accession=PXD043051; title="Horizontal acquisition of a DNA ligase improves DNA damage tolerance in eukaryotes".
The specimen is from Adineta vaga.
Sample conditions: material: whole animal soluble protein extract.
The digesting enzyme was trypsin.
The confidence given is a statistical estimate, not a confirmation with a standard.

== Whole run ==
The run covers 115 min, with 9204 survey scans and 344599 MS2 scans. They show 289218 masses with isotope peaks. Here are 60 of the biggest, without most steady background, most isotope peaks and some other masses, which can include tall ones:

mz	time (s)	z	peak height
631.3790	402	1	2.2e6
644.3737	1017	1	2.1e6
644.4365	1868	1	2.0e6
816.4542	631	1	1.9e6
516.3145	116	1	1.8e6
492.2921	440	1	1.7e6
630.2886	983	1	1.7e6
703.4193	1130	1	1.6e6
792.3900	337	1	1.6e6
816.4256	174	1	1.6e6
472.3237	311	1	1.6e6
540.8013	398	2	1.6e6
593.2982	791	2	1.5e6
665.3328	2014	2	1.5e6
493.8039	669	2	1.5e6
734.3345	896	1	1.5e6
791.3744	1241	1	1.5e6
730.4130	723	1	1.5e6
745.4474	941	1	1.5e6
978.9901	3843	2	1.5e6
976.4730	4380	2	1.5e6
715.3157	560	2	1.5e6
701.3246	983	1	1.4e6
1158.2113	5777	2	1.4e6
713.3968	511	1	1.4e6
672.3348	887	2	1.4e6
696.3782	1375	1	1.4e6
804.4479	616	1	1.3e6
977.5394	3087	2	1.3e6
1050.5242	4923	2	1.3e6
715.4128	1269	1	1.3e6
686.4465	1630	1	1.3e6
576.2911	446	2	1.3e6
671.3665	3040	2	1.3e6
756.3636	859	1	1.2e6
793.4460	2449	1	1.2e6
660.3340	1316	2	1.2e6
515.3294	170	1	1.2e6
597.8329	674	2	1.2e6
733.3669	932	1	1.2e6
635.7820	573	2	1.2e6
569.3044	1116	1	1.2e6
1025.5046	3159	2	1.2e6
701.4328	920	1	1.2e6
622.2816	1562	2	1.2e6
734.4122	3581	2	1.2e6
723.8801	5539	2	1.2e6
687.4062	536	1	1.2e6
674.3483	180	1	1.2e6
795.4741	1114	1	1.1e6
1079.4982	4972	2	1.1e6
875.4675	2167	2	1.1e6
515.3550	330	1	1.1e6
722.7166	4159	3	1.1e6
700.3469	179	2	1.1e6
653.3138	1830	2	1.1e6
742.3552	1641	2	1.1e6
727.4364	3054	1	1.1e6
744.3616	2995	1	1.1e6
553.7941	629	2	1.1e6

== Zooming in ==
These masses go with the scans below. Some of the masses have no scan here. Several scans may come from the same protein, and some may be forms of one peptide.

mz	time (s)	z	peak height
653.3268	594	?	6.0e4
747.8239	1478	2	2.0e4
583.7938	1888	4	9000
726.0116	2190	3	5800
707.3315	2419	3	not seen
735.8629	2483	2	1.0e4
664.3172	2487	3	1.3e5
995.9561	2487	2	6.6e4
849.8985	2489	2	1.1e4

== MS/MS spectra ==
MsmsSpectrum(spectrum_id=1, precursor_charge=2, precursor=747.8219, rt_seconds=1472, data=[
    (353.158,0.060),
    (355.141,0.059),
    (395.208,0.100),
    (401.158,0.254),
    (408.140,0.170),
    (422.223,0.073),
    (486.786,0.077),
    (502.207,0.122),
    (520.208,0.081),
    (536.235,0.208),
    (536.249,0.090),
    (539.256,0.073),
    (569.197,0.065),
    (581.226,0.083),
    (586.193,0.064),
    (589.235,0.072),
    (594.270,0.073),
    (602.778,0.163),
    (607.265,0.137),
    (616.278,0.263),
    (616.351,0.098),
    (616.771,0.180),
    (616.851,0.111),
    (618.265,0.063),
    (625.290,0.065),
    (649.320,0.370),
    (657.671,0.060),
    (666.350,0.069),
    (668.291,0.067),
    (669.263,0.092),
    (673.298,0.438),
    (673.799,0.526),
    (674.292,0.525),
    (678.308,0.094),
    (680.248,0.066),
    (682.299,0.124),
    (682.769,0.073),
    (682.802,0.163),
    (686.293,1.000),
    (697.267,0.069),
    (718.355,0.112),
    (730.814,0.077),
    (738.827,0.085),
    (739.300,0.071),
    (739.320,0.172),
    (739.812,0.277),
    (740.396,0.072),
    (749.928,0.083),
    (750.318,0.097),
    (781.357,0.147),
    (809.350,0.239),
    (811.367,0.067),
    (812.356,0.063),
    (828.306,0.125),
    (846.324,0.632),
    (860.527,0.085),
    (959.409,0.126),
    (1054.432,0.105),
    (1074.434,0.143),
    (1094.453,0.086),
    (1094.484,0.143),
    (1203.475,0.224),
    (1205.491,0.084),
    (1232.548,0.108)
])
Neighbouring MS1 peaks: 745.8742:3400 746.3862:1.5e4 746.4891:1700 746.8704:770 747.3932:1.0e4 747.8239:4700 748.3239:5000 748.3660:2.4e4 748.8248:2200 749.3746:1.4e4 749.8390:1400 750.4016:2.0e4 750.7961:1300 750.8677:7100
Ions assigned: {"y3": 401.16, "y4": 502.21, "y5": 589.24, "y6": 686.29, "y7": 846.32, "y8": 959.41, "y9": 1074.43, "y10": 1203.48, "b4": 536.24, "b5": 649.32, "b6": 809.35, "b9": 1094.48, "b10²⁺": 616.28, "b11²⁺": 673.30, "y6-NH3": 669.26, "y7-H2O": 828.31, "b10-H2O²⁺": 607.27, "a6": 781.36, "internal THN": 353.16, "internal YED": 408.14, "b11²⁺+i": 673.80}
Suggested sequence: KYEDIC[Carbamidomethyl]PSTHNM
Confidence in the match: very strong, 99%
Runners-up: none
From: Eukaryotic translation initiation factor 5A (BJG266_LOCUS18455, A0A815ARL5, Adineta steineri)

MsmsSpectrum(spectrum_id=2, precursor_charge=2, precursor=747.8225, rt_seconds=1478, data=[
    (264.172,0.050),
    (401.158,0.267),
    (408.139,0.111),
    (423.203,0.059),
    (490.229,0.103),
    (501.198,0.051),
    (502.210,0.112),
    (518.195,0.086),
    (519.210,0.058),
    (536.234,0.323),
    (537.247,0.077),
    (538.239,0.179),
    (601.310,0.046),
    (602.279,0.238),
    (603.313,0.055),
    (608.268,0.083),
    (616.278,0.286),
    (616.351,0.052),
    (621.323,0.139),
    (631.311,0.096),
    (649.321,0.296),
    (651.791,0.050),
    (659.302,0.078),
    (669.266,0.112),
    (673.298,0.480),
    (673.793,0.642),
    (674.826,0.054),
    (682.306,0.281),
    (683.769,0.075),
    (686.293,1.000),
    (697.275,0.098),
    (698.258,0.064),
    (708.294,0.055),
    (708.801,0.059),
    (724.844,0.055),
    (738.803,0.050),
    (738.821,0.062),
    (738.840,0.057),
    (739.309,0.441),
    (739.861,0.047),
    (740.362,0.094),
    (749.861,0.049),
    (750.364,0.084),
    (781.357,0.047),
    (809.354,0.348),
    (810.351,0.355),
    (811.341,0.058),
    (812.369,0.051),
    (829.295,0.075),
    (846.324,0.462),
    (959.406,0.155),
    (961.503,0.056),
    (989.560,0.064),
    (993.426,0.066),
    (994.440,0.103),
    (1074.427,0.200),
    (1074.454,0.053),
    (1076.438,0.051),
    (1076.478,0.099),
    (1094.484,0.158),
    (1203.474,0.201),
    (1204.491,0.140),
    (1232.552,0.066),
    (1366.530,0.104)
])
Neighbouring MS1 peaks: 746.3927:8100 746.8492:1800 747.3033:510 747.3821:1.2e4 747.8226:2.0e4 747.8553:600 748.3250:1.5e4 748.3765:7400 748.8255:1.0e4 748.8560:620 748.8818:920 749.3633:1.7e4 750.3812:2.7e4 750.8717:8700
Same precursor as scan 1 and at about the same time. Shared peaks include scan 1's b11²⁺, y3, y4, y6, y7, y8, y9 and y10.
Ions assigned: {"y3": 401.16, "y4": 502.21, "y6": 686.29, "y7": 846.32, "y8": 959.41, "y9": 1074.43, "y10": 1203.47, "y11": 1366.53, "y11²⁺": 683.77, "b4": 536.23, "b5": 649.32, "b6": 809.35, "b8": 993.43, "b9": 1094.48, "b10²⁺": 616.28, "b11²⁺": 673.30, "y6-NH3": 669.27, "y7-NH3": 829.30, "b4-NH3": 519.21, "b5-H2O": 631.31, "b9-H2O": 1076.48, "a2": 264.17, "a5": 621.32, "a6": 781.36, "prec-H2O²⁺": 738.82, "prec-NH3²⁺": 739.31, "internal YED": 408.14, "internal EDIC[Carbamidomethyl]": 518.20, "b6+i": 810.35}
Suggested sequence: KYEDIC[Carbamidomethyl]PSTHNM
Confidence in the match: very strong, 99%
Runners-up: none
From: Eukaryotic translation initiation factor 5A (BJG266_LOCUS18455, A0A815ARL5, Adineta steineri)

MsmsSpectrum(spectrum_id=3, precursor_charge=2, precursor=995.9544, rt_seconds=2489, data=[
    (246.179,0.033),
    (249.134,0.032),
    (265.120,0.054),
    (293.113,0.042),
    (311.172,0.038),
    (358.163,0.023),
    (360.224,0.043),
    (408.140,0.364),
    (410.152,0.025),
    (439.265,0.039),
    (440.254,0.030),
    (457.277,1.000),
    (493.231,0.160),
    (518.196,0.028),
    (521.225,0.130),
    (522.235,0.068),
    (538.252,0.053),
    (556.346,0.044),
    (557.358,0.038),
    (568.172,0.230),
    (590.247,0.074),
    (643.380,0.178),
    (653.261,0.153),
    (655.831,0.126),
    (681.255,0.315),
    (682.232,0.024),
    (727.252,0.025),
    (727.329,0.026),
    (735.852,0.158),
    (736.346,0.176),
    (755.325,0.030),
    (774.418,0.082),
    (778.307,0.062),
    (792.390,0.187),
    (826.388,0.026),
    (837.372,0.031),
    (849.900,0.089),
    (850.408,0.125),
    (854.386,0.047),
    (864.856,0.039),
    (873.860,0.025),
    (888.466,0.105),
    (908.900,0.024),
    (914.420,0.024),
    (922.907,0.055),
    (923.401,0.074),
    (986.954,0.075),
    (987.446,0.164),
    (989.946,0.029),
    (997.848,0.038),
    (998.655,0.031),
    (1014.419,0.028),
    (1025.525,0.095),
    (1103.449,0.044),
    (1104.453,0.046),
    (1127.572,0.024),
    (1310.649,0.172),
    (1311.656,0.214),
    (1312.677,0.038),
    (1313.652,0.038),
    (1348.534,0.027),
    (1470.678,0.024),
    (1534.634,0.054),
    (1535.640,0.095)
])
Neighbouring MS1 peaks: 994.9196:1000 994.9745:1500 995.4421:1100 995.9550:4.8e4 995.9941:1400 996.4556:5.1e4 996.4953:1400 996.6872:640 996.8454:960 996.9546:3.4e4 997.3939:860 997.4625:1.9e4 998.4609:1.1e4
Ions assigned: {"y2": 246.18, "y3": 360.22, "y4": 457.28, "y5": 556.35, "y6": 643.38, "y7": 774.42, "y8": 888.47, "y9": 1025.53, "y12": 1310.65, "y12²⁺": 655.83, "y13": 1470.68, "y13²⁺": 735.85, "y14²⁺": 792.39, "y15²⁺": 849.90, "y16²⁺": 914.42, "b2": 293.11, "b3": 408.14, "b4": 521.23, "b5": 681.26, "b6": 778.31, "b9": 1103.45, "b11": 1348.53, "b13": 1534.63, "b16²⁺": 922.91, "y4-H2O": 439.27, "y4-NH3": 440.25, "y13-NH3²⁺": 727.33, "b15-NH3²⁺": 864.86, "a2": 265.12, "a4": 493.23, "a5": 653.26, "prec-H2O²⁺": 986.95, "prec-NH3²⁺": 987.45, "internal VPN": 311.17, "internal EDI": 358.16, "y15²⁺+i": 850.41, "b16²⁺+i": 923.40, "b9+i": 1104.45, "y12+i": 1311.66, "b13+i": 1535.64}
Suggested sequence: YEDIC[Carbamidomethyl]PSTHNMSVPNVK
Confidence in the match: very strong, 99%
Runners-up: none
From: Eukaryotic translation initiation factor 5A (BJG266_LOCUS18455, A0A815ARL5, Adineta steineri)

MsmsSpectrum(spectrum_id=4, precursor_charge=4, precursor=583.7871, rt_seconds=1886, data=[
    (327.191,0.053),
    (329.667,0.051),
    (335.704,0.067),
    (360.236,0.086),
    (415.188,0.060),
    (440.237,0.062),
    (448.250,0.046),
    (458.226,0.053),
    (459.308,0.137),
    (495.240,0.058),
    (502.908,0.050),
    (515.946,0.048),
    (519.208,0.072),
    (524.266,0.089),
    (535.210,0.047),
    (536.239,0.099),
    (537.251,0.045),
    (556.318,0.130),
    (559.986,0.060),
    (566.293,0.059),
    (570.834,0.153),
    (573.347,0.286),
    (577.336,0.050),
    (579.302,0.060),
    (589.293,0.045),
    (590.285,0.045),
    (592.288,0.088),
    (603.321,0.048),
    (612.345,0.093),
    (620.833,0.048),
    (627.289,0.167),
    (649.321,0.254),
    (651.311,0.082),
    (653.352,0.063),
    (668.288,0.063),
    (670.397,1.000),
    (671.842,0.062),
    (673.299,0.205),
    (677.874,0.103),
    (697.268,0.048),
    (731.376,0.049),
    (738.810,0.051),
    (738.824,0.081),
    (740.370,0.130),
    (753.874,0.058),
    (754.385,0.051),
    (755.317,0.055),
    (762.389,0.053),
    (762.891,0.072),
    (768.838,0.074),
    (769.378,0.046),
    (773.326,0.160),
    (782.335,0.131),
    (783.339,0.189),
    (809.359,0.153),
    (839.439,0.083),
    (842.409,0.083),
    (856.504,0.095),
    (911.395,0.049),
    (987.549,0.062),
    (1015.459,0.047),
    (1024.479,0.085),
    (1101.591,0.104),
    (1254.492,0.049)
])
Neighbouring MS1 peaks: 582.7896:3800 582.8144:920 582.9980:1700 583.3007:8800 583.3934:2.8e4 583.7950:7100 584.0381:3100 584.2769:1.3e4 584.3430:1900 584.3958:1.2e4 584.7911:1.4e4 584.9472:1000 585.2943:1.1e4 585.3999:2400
Compared with scan 2, this peptide measures about 837.49 Da heavier. Shared peaks include scan 2's b4, b5, b6 and b11²⁺.
Ions assigned: {"y2": 360.24, "y3": 459.31, "y4": 573.35, "y5": 670.40, "y5²⁺": 335.70, "y7": 856.50, "y8": 987.55, "y9": 1101.59, "y13²⁺": 762.39, "y14²⁺": 842.41, "b4": 536.24, "b5": 649.32, "b6": 809.36, "b11²⁺": 673.30, "b12²⁺": 738.81, "b13²⁺": 782.34, "y4-NH3": 556.32, "y5-NH3²⁺": 327.19, "y13-NH3²⁺": 753.87, "b4-NH3": 519.21, "b13-H2O²⁺": 773.33, "internal PSTHNM": 668.29, "y13²⁺+i": 762.89}
Suggested sequence: KYEDIC[Carbamidomethyl]PSTHNMSVPNVK[Carbamidomethyl]R
Confidence in the match: moderate, 75%
Runners-up: none
From: Eukaryotic translation initiation factor 5A (BJG266_LOCUS18455, A0A815ARL5, Adineta steineri), if the peptide is right

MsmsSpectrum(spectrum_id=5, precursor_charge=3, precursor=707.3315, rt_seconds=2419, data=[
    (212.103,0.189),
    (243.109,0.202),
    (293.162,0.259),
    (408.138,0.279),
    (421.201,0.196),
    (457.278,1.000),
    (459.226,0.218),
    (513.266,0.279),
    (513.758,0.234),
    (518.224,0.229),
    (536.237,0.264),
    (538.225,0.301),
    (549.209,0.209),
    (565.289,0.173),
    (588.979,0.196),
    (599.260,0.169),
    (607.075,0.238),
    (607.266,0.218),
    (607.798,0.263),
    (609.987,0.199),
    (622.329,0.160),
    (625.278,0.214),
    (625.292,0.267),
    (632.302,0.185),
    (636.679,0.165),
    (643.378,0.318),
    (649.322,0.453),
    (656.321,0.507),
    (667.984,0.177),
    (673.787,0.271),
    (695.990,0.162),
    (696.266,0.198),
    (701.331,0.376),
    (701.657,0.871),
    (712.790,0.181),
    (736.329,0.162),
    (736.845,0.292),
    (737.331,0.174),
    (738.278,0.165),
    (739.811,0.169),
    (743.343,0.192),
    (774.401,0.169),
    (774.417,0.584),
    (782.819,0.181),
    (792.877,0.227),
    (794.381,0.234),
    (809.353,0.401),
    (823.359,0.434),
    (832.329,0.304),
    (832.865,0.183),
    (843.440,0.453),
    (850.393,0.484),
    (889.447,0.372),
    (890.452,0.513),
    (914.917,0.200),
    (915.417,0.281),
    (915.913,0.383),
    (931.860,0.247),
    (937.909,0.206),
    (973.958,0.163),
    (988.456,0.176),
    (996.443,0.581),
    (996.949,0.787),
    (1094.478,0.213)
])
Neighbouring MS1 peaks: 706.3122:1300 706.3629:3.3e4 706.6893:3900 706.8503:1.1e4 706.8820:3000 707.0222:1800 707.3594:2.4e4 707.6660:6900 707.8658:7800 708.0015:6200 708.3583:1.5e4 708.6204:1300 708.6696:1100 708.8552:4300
Relative to scan 3, the neutral mass is about 129.08 Da heavier. The peaks in common include that scan's y4, y6 and y7.
Ions assigned: {"y4": 457.28, "y6": 643.38, "y7": 774.42, "y8": 889.45, "y9²⁺": 513.76, "y11²⁺": 607.80, "y12²⁺": 656.32, "y13²⁺": 736.33, "y14²⁺": 792.88, "y15²⁺": 850.39, "y16²⁺": 914.92, "y17²⁺": 996.44, "b3": 421.20, "b4": 536.24, "b5": 649.32, "b6": 809.35, "b9": 1094.48, "b11²⁺": 673.79, "b13²⁺": 782.82, "b16²⁺": 937.91, "b4-H2O": 518.22, "b5-NH3": 632.30, "b10-H2O²⁺": 607.27, "b14-H2O²⁺": 823.36, "prec-H2O³⁺": 701.33, "prec-NH3³⁺": 701.66, "internal PN": 212.10, "internal YED": 408.14, "internal PSTHN[Deamidated]": 538.23, "y16²⁺+i": 915.42, "y16²⁺+2i": 915.91, "y17²⁺+i": 996.95}
Suggested sequence: KYEDIC[Carbamidomethyl]PSTHN[Deamidated]MSVPNVK
Confidence in the match: very strong, 99%
Runners-up: none
From: Eukaryotic translation initiation factor 5A (BJG266_LOCUS18455, A0A815ARL5, Adineta steineri)

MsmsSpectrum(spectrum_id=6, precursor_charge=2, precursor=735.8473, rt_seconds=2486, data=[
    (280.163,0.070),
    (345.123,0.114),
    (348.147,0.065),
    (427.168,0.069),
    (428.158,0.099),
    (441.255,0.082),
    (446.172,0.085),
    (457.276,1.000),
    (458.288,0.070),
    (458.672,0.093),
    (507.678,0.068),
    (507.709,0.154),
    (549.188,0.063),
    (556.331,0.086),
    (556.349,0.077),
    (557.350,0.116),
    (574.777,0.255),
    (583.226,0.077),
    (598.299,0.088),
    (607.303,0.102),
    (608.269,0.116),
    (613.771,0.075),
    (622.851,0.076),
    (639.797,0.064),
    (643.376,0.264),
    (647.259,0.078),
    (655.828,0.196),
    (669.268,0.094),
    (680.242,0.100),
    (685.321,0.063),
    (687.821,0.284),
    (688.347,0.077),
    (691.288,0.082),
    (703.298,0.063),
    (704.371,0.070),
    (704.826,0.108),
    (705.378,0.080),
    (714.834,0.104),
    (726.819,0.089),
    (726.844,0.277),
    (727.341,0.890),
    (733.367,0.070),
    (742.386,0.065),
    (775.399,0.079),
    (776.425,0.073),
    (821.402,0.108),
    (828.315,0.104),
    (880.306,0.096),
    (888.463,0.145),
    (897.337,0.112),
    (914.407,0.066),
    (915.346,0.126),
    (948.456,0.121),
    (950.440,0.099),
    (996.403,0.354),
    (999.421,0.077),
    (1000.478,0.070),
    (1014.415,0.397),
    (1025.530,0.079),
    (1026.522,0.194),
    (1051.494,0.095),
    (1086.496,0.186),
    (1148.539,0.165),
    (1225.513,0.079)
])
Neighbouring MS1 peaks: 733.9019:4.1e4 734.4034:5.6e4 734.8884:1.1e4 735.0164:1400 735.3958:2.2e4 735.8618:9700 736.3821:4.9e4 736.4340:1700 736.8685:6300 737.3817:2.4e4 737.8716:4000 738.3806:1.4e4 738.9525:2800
Relative to scan 3, this peptide measures about 520.21 Da lighter. Shared peaks include scan 3's y4, y5, y6, y8, y9 and y12²⁺. Moved by the same mass: that scan's b9 to 583.23 (b5 here), b11 to 828.32 (b7 here), b13 to 1014.42 (b9 here).
Ions assigned: {"y4": 457.28, "y5": 556.35, "y6": 643.38, "y8": 888.46, "y9": 1025.53, "y11²⁺": 607.30, "y12²⁺": 655.83, "b3": 345.12, "b4": 446.17, "b5": 583.23, "b7": 828.32, "b8": 915.35, "b9": 1014.42, "b9²⁺": 507.71, "b11": 1225.51, "y11-H2O²⁺": 598.30, "b4-H2O": 428.16, "b6-NH3": 680.24, "b8-H2O": 897.34, "b9-H2O": 996.40, "prec-H2O²⁺": 726.84, "prec-NH3²⁺": 727.34}
Suggested sequence: C[Carbamidomethyl]PSTHNMSVPNVK
Confidence in the match: very strong, 99%
Runners-up: none
From: Eukaryotic translation initiation factor 5A (BJG266_LOCUS18455, A0A815ARL5, Adineta steineri)

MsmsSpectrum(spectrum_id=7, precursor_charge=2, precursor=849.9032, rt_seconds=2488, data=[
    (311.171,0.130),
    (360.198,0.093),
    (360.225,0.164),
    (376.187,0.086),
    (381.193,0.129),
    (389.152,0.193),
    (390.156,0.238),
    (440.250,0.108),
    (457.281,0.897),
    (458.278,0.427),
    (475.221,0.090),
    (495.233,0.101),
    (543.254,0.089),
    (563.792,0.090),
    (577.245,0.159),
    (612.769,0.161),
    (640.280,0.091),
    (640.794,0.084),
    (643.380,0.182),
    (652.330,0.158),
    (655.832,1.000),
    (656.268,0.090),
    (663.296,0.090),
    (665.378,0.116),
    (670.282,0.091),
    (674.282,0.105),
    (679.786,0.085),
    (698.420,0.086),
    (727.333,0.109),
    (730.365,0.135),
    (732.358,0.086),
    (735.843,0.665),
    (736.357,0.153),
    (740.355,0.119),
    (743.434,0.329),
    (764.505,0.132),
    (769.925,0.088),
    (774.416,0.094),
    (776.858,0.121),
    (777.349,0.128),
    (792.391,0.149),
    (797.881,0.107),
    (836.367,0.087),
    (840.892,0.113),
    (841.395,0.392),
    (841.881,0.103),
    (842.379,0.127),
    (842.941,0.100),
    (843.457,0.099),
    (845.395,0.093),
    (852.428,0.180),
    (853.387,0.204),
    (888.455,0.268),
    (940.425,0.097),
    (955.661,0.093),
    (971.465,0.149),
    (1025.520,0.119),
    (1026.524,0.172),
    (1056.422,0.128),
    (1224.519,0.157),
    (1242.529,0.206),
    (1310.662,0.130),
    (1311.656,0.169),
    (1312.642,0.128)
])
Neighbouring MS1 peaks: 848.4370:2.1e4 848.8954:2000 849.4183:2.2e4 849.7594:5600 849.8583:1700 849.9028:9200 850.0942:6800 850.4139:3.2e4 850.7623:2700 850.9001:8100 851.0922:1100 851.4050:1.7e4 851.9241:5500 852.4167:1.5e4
Compared with scan 6, the neutral mass is about 228.11 Da heavier. The peaks in common include that scan's y4, y6, y8, y9 and y12²⁺. Moved by the same mass: that scan's b4 to 674.28 (b6 here), b7 to 1056.42 (b9 here), b9 to 1242.53 (b11 here).
Ions assigned: {"y3": 360.23, "y4": 457.28, "y6": 643.38, "y7": 774.42, "y8": 888.46, "y9": 1025.52, "y10²⁺": 563.79, "y12": 1310.66, "y12²⁺": 655.83, "y13²⁺": 735.84, "y14²⁺": 792.39, "b3": 389.15, "b6": 674.28, "b9": 1056.42, "b11": 1242.53, "b12²⁺": 670.28, "b14²⁺": 776.86, "y4-NH3": 440.25, "y13-NH3²⁺": 727.33, "b6-H2O": 656.27, "b11-H2O": 1224.52, "b11-H2O²⁺": 612.77, "prec-H2O²⁺": 840.89, "prec-NH3²⁺": 841.40, "internal VPN": 311.17, "y12+i": 1311.66}
Suggested sequence: DIC[Carbamidomethyl]PSTHNMSVPNVK
Confidence in the match: very strong, 99%
Runners-up: none
From: Eukaryotic translation initiation factor 5A (BJG266_LOCUS18455, A0A815ARL5, Adineta steineri)

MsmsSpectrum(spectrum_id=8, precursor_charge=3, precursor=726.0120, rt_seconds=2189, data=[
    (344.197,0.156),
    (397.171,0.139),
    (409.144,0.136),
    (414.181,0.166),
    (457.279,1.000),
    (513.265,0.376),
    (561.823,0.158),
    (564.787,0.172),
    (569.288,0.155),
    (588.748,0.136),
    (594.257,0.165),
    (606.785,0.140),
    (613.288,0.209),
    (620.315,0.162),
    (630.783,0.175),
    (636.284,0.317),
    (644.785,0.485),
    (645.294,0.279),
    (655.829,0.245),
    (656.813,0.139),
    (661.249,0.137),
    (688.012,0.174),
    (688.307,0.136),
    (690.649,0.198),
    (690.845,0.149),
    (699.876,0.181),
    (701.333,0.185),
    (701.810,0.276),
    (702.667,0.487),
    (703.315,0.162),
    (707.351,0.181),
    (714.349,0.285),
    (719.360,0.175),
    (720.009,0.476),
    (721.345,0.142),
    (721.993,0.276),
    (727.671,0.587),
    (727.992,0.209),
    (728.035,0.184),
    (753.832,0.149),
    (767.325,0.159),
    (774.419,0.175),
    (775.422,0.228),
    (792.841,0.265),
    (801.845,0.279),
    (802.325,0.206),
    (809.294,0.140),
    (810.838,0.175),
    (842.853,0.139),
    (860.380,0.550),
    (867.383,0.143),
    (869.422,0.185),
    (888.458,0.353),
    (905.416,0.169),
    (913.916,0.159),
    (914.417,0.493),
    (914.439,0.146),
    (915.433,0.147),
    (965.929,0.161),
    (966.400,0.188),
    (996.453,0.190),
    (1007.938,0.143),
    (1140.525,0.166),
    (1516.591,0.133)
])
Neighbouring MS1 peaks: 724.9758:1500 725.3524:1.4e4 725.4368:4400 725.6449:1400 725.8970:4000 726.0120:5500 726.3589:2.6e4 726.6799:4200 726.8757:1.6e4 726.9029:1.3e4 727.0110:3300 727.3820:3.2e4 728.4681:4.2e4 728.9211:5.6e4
Relative to scan 5, this peptide measures about 56.04 Da heavier. Recurring here: that scan's y4 and y7. Shifted by that mass, divided by the ion's charge: scan 5's b11²⁺ to 701.81, b13²⁺ to 810.84, b16²⁺ to 965.93.
Ions assigned: {"y4": 457.28, "y7": 774.42, "y8": 888.46, "y9²⁺": 513.27, "y12²⁺": 655.83, "y16²⁺": 914.42, "b10²⁺": 644.79, "b11²⁺": 701.81, "b12²⁺": 767.33, "b13²⁺": 810.84, "b14²⁺": 860.38, "b16²⁺": 965.93, "y16-H2O²⁺": 905.42, "b10-NH3²⁺": 636.28, "b12-NH3": 1516.59, "b13-H2O²⁺": 801.85, "b13-NH3²⁺": 802.33, "prec-H2O³⁺": 720.01}
Suggested sequence: K[Carbamidomethyl]YEDIC[Carbamidomethyl]PSTHNMSVPNVK
Confidence in the match: moderate, 70%
Runners-up: none
From: Eukaryotic translation initiation factor 5A (BJG266_LOCUS18455, A0A815ARL5, Adineta steineri), if the peptide is right

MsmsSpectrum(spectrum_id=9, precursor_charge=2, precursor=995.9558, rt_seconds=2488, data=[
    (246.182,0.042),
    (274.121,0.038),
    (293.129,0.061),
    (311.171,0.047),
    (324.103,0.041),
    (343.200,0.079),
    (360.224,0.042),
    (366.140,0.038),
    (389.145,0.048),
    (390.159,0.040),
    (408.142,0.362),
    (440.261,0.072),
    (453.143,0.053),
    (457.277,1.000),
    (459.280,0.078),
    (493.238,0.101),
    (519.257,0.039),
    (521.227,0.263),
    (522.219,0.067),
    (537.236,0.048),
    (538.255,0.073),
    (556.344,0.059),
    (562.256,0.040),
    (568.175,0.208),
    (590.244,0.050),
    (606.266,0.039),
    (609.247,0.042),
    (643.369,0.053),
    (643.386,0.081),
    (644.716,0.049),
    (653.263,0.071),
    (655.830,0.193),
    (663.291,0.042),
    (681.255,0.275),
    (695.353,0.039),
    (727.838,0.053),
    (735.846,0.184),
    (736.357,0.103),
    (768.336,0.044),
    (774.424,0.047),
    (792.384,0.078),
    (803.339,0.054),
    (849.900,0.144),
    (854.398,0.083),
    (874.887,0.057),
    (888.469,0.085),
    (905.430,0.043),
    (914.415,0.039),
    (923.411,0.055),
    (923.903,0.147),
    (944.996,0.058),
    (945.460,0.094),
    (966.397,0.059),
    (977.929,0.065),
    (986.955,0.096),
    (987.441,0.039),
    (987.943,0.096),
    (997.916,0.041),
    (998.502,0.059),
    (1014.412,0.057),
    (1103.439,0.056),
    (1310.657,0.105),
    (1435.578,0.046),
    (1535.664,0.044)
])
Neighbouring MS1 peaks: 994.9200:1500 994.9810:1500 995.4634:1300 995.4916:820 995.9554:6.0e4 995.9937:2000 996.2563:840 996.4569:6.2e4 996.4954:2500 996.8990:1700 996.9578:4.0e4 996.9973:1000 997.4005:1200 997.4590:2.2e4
Same precursor as scan 3 and at about the same time. Shared peaks include that scan's y7, y8, y12, y12²⁺, y13²⁺, y14²⁺, y15²⁺ and y16²⁺.
Ions assigned: {"y2": 246.18, "y3": 360.22, "y4": 457.28, "y5": 556.34, "y6": 643.37, "y7": 774.42, "y8": 888.47, "y12": 1310.66, "y12²⁺": 655.83, "y13²⁺": 735.85, "y14²⁺": 792.38, "y15²⁺": 849.90, "y16²⁺": 914.42, "b3": 408.14, "b4": 521.23, "b5": 681.26, "b8": 966.40, "b9": 1103.44, "b10²⁺": 609.25, "b12": 1435.58, "y3-NH3": 343.20, "y16-H2O²⁺": 905.43, "a5": 653.26, "prec-H2O²⁺": 986.96, "prec-NH3²⁺": 987.44, "internal IC[Carbamidomethyl]": 274.12, "internal VPN": 311.17}
Suggested sequence: YEDIC[Carbamidomethyl]PSTHNMSVPNVK
Confidence in the match: very strong, 99%
Runners-up: none
From: Eukaryotic translation initiation factor 5A (BJG266_LOCUS18455, A0A815ARL5, Adineta steineri)

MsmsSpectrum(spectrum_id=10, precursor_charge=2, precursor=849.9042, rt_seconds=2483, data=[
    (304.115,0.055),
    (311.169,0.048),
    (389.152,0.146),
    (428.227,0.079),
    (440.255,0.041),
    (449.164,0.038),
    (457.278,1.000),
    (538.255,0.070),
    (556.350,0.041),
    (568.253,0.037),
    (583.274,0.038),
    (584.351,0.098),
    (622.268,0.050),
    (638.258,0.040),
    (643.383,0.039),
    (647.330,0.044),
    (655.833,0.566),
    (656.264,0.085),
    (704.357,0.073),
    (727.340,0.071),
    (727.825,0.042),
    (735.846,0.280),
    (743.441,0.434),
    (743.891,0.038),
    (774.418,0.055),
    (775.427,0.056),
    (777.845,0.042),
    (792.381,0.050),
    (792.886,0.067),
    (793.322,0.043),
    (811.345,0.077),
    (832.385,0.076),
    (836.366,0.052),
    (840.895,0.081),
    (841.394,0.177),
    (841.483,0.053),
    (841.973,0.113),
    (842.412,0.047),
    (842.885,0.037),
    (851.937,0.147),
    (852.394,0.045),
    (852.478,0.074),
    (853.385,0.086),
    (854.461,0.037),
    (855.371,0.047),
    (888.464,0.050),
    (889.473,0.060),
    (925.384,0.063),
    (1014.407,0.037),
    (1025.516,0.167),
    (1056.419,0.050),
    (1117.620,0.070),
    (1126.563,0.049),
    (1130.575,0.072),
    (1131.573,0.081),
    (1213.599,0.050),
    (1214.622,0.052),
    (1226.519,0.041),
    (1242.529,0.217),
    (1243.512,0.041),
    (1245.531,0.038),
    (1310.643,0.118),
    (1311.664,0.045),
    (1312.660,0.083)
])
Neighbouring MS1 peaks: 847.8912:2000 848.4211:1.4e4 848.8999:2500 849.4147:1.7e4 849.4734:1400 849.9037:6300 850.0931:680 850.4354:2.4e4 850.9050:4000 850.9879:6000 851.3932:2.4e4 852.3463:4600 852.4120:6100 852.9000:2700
The same precursor as scan 7 and at about the same time. The peaks in common include scan 7's y6, y7, y8, y9, y12, y12²⁺, y13²⁺ and y14²⁺.
Ions assigned: {"y4": 457.28, "y5": 556.35, "y6": 643.38, "y7": 774.42, "y8": 888.46, "y9": 1025.52, "y10": 1126.56, "y11": 1213.60, "y12": 1310.64, "y12²⁺": 655.83, "y13²⁺": 735.85, "y14²⁺": 792.38, "b3": 389.15, "b7": 811.35, "b8": 925.38, "b9": 1056.42, "b11": 1242.53, "y4-NH3": 440.26, "y13-NH3²⁺": 727.34, "b6-H2O": 656.26, "b7-H2O": 793.32, "prec-H2O²⁺": 840.90, "prec-NH3²⁺": 841.39, "y14²⁺+i": 792.89}
Suggested sequence: DIC[Carbamidomethyl]PSTHNMSVPNVK
Confidence in the match: very strong, 99%
Runners-up: none
From: Eukaryotic translation initiation factor 5A (BJG266_LOCUS18455, A0A815ARL5, Adineta steineri)

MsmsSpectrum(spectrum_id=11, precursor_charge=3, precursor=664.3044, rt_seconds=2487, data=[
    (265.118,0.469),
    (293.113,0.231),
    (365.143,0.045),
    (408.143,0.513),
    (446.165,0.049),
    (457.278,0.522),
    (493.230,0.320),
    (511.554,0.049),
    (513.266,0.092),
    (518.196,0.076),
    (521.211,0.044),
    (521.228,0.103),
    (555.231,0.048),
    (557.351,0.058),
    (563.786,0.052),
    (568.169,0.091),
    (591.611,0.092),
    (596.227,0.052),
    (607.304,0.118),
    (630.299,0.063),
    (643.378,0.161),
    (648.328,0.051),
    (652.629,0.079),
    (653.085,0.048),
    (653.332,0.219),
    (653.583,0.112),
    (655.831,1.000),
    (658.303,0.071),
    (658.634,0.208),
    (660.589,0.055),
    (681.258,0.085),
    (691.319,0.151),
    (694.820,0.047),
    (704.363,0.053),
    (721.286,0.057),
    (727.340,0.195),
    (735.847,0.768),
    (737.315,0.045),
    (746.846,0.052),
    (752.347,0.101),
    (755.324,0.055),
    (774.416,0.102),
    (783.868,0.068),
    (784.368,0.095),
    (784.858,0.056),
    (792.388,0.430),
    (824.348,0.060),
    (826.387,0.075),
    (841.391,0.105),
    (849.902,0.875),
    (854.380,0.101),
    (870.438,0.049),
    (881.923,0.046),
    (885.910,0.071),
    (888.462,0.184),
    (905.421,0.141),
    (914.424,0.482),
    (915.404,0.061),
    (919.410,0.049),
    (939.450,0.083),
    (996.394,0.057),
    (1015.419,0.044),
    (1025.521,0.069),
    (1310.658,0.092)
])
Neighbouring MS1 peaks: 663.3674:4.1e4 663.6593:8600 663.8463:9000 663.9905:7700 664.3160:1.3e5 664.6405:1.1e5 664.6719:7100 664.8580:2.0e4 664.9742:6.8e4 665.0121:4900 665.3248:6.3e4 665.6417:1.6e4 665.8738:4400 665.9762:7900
Same neutral mass as scan 3, in a different charge state and at about the same time. Recurring here: scan 3's y8, y9, y12, y12²⁺, y13²⁺, y14²⁺, y15²⁺ and y16²⁺.
Ions assigned: {"y4": 457.28, "y6": 643.38, "y7": 774.42, "y8": 888.46, "y9": 1025.52, "y9²⁺": 513.27, "y10²⁺": 563.79, "y11²⁺": 607.30, "y12": 1310.66, "y12²⁺": 655.83, "y13²⁺": 735.85, "y14²⁺": 792.39, "y15²⁺": 849.90, "y16²⁺": 914.42, "b2": 293.11, "b3": 408.14, "b4": 521.23, "b5": 681.26, "y14-NH3²⁺": 783.87, "y15-NH3²⁺": 841.39, "y16-H2O²⁺": 905.42, "a2": 265.12, "a4": 493.23, "prec-H2O³⁺": 658.30, "prec-NH3³⁺": 658.63, "internal EDIC[Carbamidomethyl]": 518.20, "y14-NH3²⁺+i": 784.37}
Suggested sequence: YEDIC[Carbamidomethyl]PSTHNMSVPNVK
Confidence in the match: very strong, 99%
Runners-up: none
From: Eukaryotic translation initiation factor 5A (BJG266_LOCUS18455, A0A815ARL5, Adineta steineri)

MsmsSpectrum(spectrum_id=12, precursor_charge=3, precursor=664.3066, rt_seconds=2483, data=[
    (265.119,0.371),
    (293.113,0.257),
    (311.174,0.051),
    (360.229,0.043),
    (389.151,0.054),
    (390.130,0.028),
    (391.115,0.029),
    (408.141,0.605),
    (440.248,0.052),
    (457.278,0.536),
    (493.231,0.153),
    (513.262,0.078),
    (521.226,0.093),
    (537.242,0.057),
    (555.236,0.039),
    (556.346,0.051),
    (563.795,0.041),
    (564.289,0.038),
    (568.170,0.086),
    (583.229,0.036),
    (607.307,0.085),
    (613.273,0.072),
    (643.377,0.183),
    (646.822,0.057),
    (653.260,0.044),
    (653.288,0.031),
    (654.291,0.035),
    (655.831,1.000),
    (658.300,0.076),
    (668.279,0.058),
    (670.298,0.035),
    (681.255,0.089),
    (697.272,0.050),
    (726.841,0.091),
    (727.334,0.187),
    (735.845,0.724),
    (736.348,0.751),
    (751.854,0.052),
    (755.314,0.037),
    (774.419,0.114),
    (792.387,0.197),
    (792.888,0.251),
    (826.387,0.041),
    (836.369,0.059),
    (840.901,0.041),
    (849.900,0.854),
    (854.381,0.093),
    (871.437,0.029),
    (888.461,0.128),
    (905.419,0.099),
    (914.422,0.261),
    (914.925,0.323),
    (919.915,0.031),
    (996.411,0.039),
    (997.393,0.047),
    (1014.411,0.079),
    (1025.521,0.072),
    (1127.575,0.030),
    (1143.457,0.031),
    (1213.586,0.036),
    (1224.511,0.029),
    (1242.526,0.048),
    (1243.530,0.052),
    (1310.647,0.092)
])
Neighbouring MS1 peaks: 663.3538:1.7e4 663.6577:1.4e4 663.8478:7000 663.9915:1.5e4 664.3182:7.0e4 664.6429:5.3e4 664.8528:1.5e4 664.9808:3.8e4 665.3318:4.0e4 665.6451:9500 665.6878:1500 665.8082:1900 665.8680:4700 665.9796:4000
Same neutral mass as scan 9, at another charge and at about the same time. Recurring here: that scan's y7, y8, y12, y12²⁺, y13²⁺, y14²⁺, y15²⁺ and y16²⁺.
Ions assigned: {"y3": 360.23, "y4": 457.28, "y5": 556.35, "y6": 643.38, "y7": 774.42, "y8": 888.46, "y9": 1025.52, "y9²⁺": 513.26, "y11": 1213.59, "y11²⁺": 607.31, "y12": 1310.65, "y12²⁺": 655.83, "y13²⁺": 735.85, "y14²⁺": 792.39, "y15²⁺": 849.90, "y16²⁺": 914.42, "b2": 293.11, "b3": 408.14, "b4": 521.23, "b5": 681.26, "y4-NH3": 440.25, "y8-NH3": 871.44, "y12-H2O²⁺": 646.82, "y13-H2O²⁺": 726.84, "y13-NH3²⁺": 727.33, "y15-H2O²⁺": 840.90, "y16-H2O²⁺": 905.42, "b3-H2O": 390.13, "a2": 265.12, "a4": 493.23, "a5": 653.26, "prec-H2O³⁺": 658.30, "internal VPN": 311.17, "internal DIC[Carbamidomethyl]": 389.15, "internal PSTHN": 537.24, "internal PSTHNM": 668.28, "y13²⁺+i": 736.35, "y14²⁺+i": 792.89, "y16²⁺+i": 914.93}
Suggested sequence: YEDIC[Carbamidomethyl]PSTHNMSVPNVK
Confidence in the match: very strong, 99%
Runners-up: none
From: Eukaryotic translation initiation factor 5A (BJG266_LOCUS18455, A0A815ARL5, Adineta steineri)

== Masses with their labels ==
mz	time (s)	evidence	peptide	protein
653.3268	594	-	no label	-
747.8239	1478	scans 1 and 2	KYEDIC[Carbamidomethyl]PSTHNM	Eukaryotic translation initiation factor 5A (A0A815ARL5)
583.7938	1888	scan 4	KYEDIC[Carbamidomethyl]PSTHNMSVPNVK[Carbamidomethyl]R (uncertain)	Eukaryotic translation initiation factor 5A (A0A815ARL5), if the peptide is right
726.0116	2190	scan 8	K[Carbamidomethyl]YEDIC[Carbamidomethyl]PSTHNMSVPNVK (uncertain)	Eukaryotic translation initiation factor 5A (A0A815ARL5), if the peptide is right
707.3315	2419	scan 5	KYEDIC[Carbamidomethyl]PSTHN[Deamidated]MSVPNVK	Eukaryotic translation initiation factor 5A (A0A815ARL5)
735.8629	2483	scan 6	C[Carbamidomethyl]PSTHNMSVPNVK	Eukaryotic translation initiation factor 5A (A0A815ARL5)
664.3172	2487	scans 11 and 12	YEDIC[Carbamidomethyl]PSTHNMSVPNVK	Eukaryotic translation initiation factor 5A (A0A815ARL5)
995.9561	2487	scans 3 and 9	YEDIC[Carbamidomethyl]PSTHNMSVPNVK	Eukaryotic translation initiation factor 5A (A0A815ARL5)
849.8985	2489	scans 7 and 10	DIC[Carbamidomethyl]PSTHNMSVPNVK	Eukaryotic translation initiation factor 5A (A0A815ARL5)

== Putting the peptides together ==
- Scans 1, 2, 3, 5, 6, 7, 9, 10, 11 and 12: 5 peptides of Eukaryotic translation initiation factor 5A (BJG266_LOCUS18455, A0A815ARL5, Adineta steineri). These scans cover residues 77-94 of its 167 residues. Scans 4 and 8 may belong here too.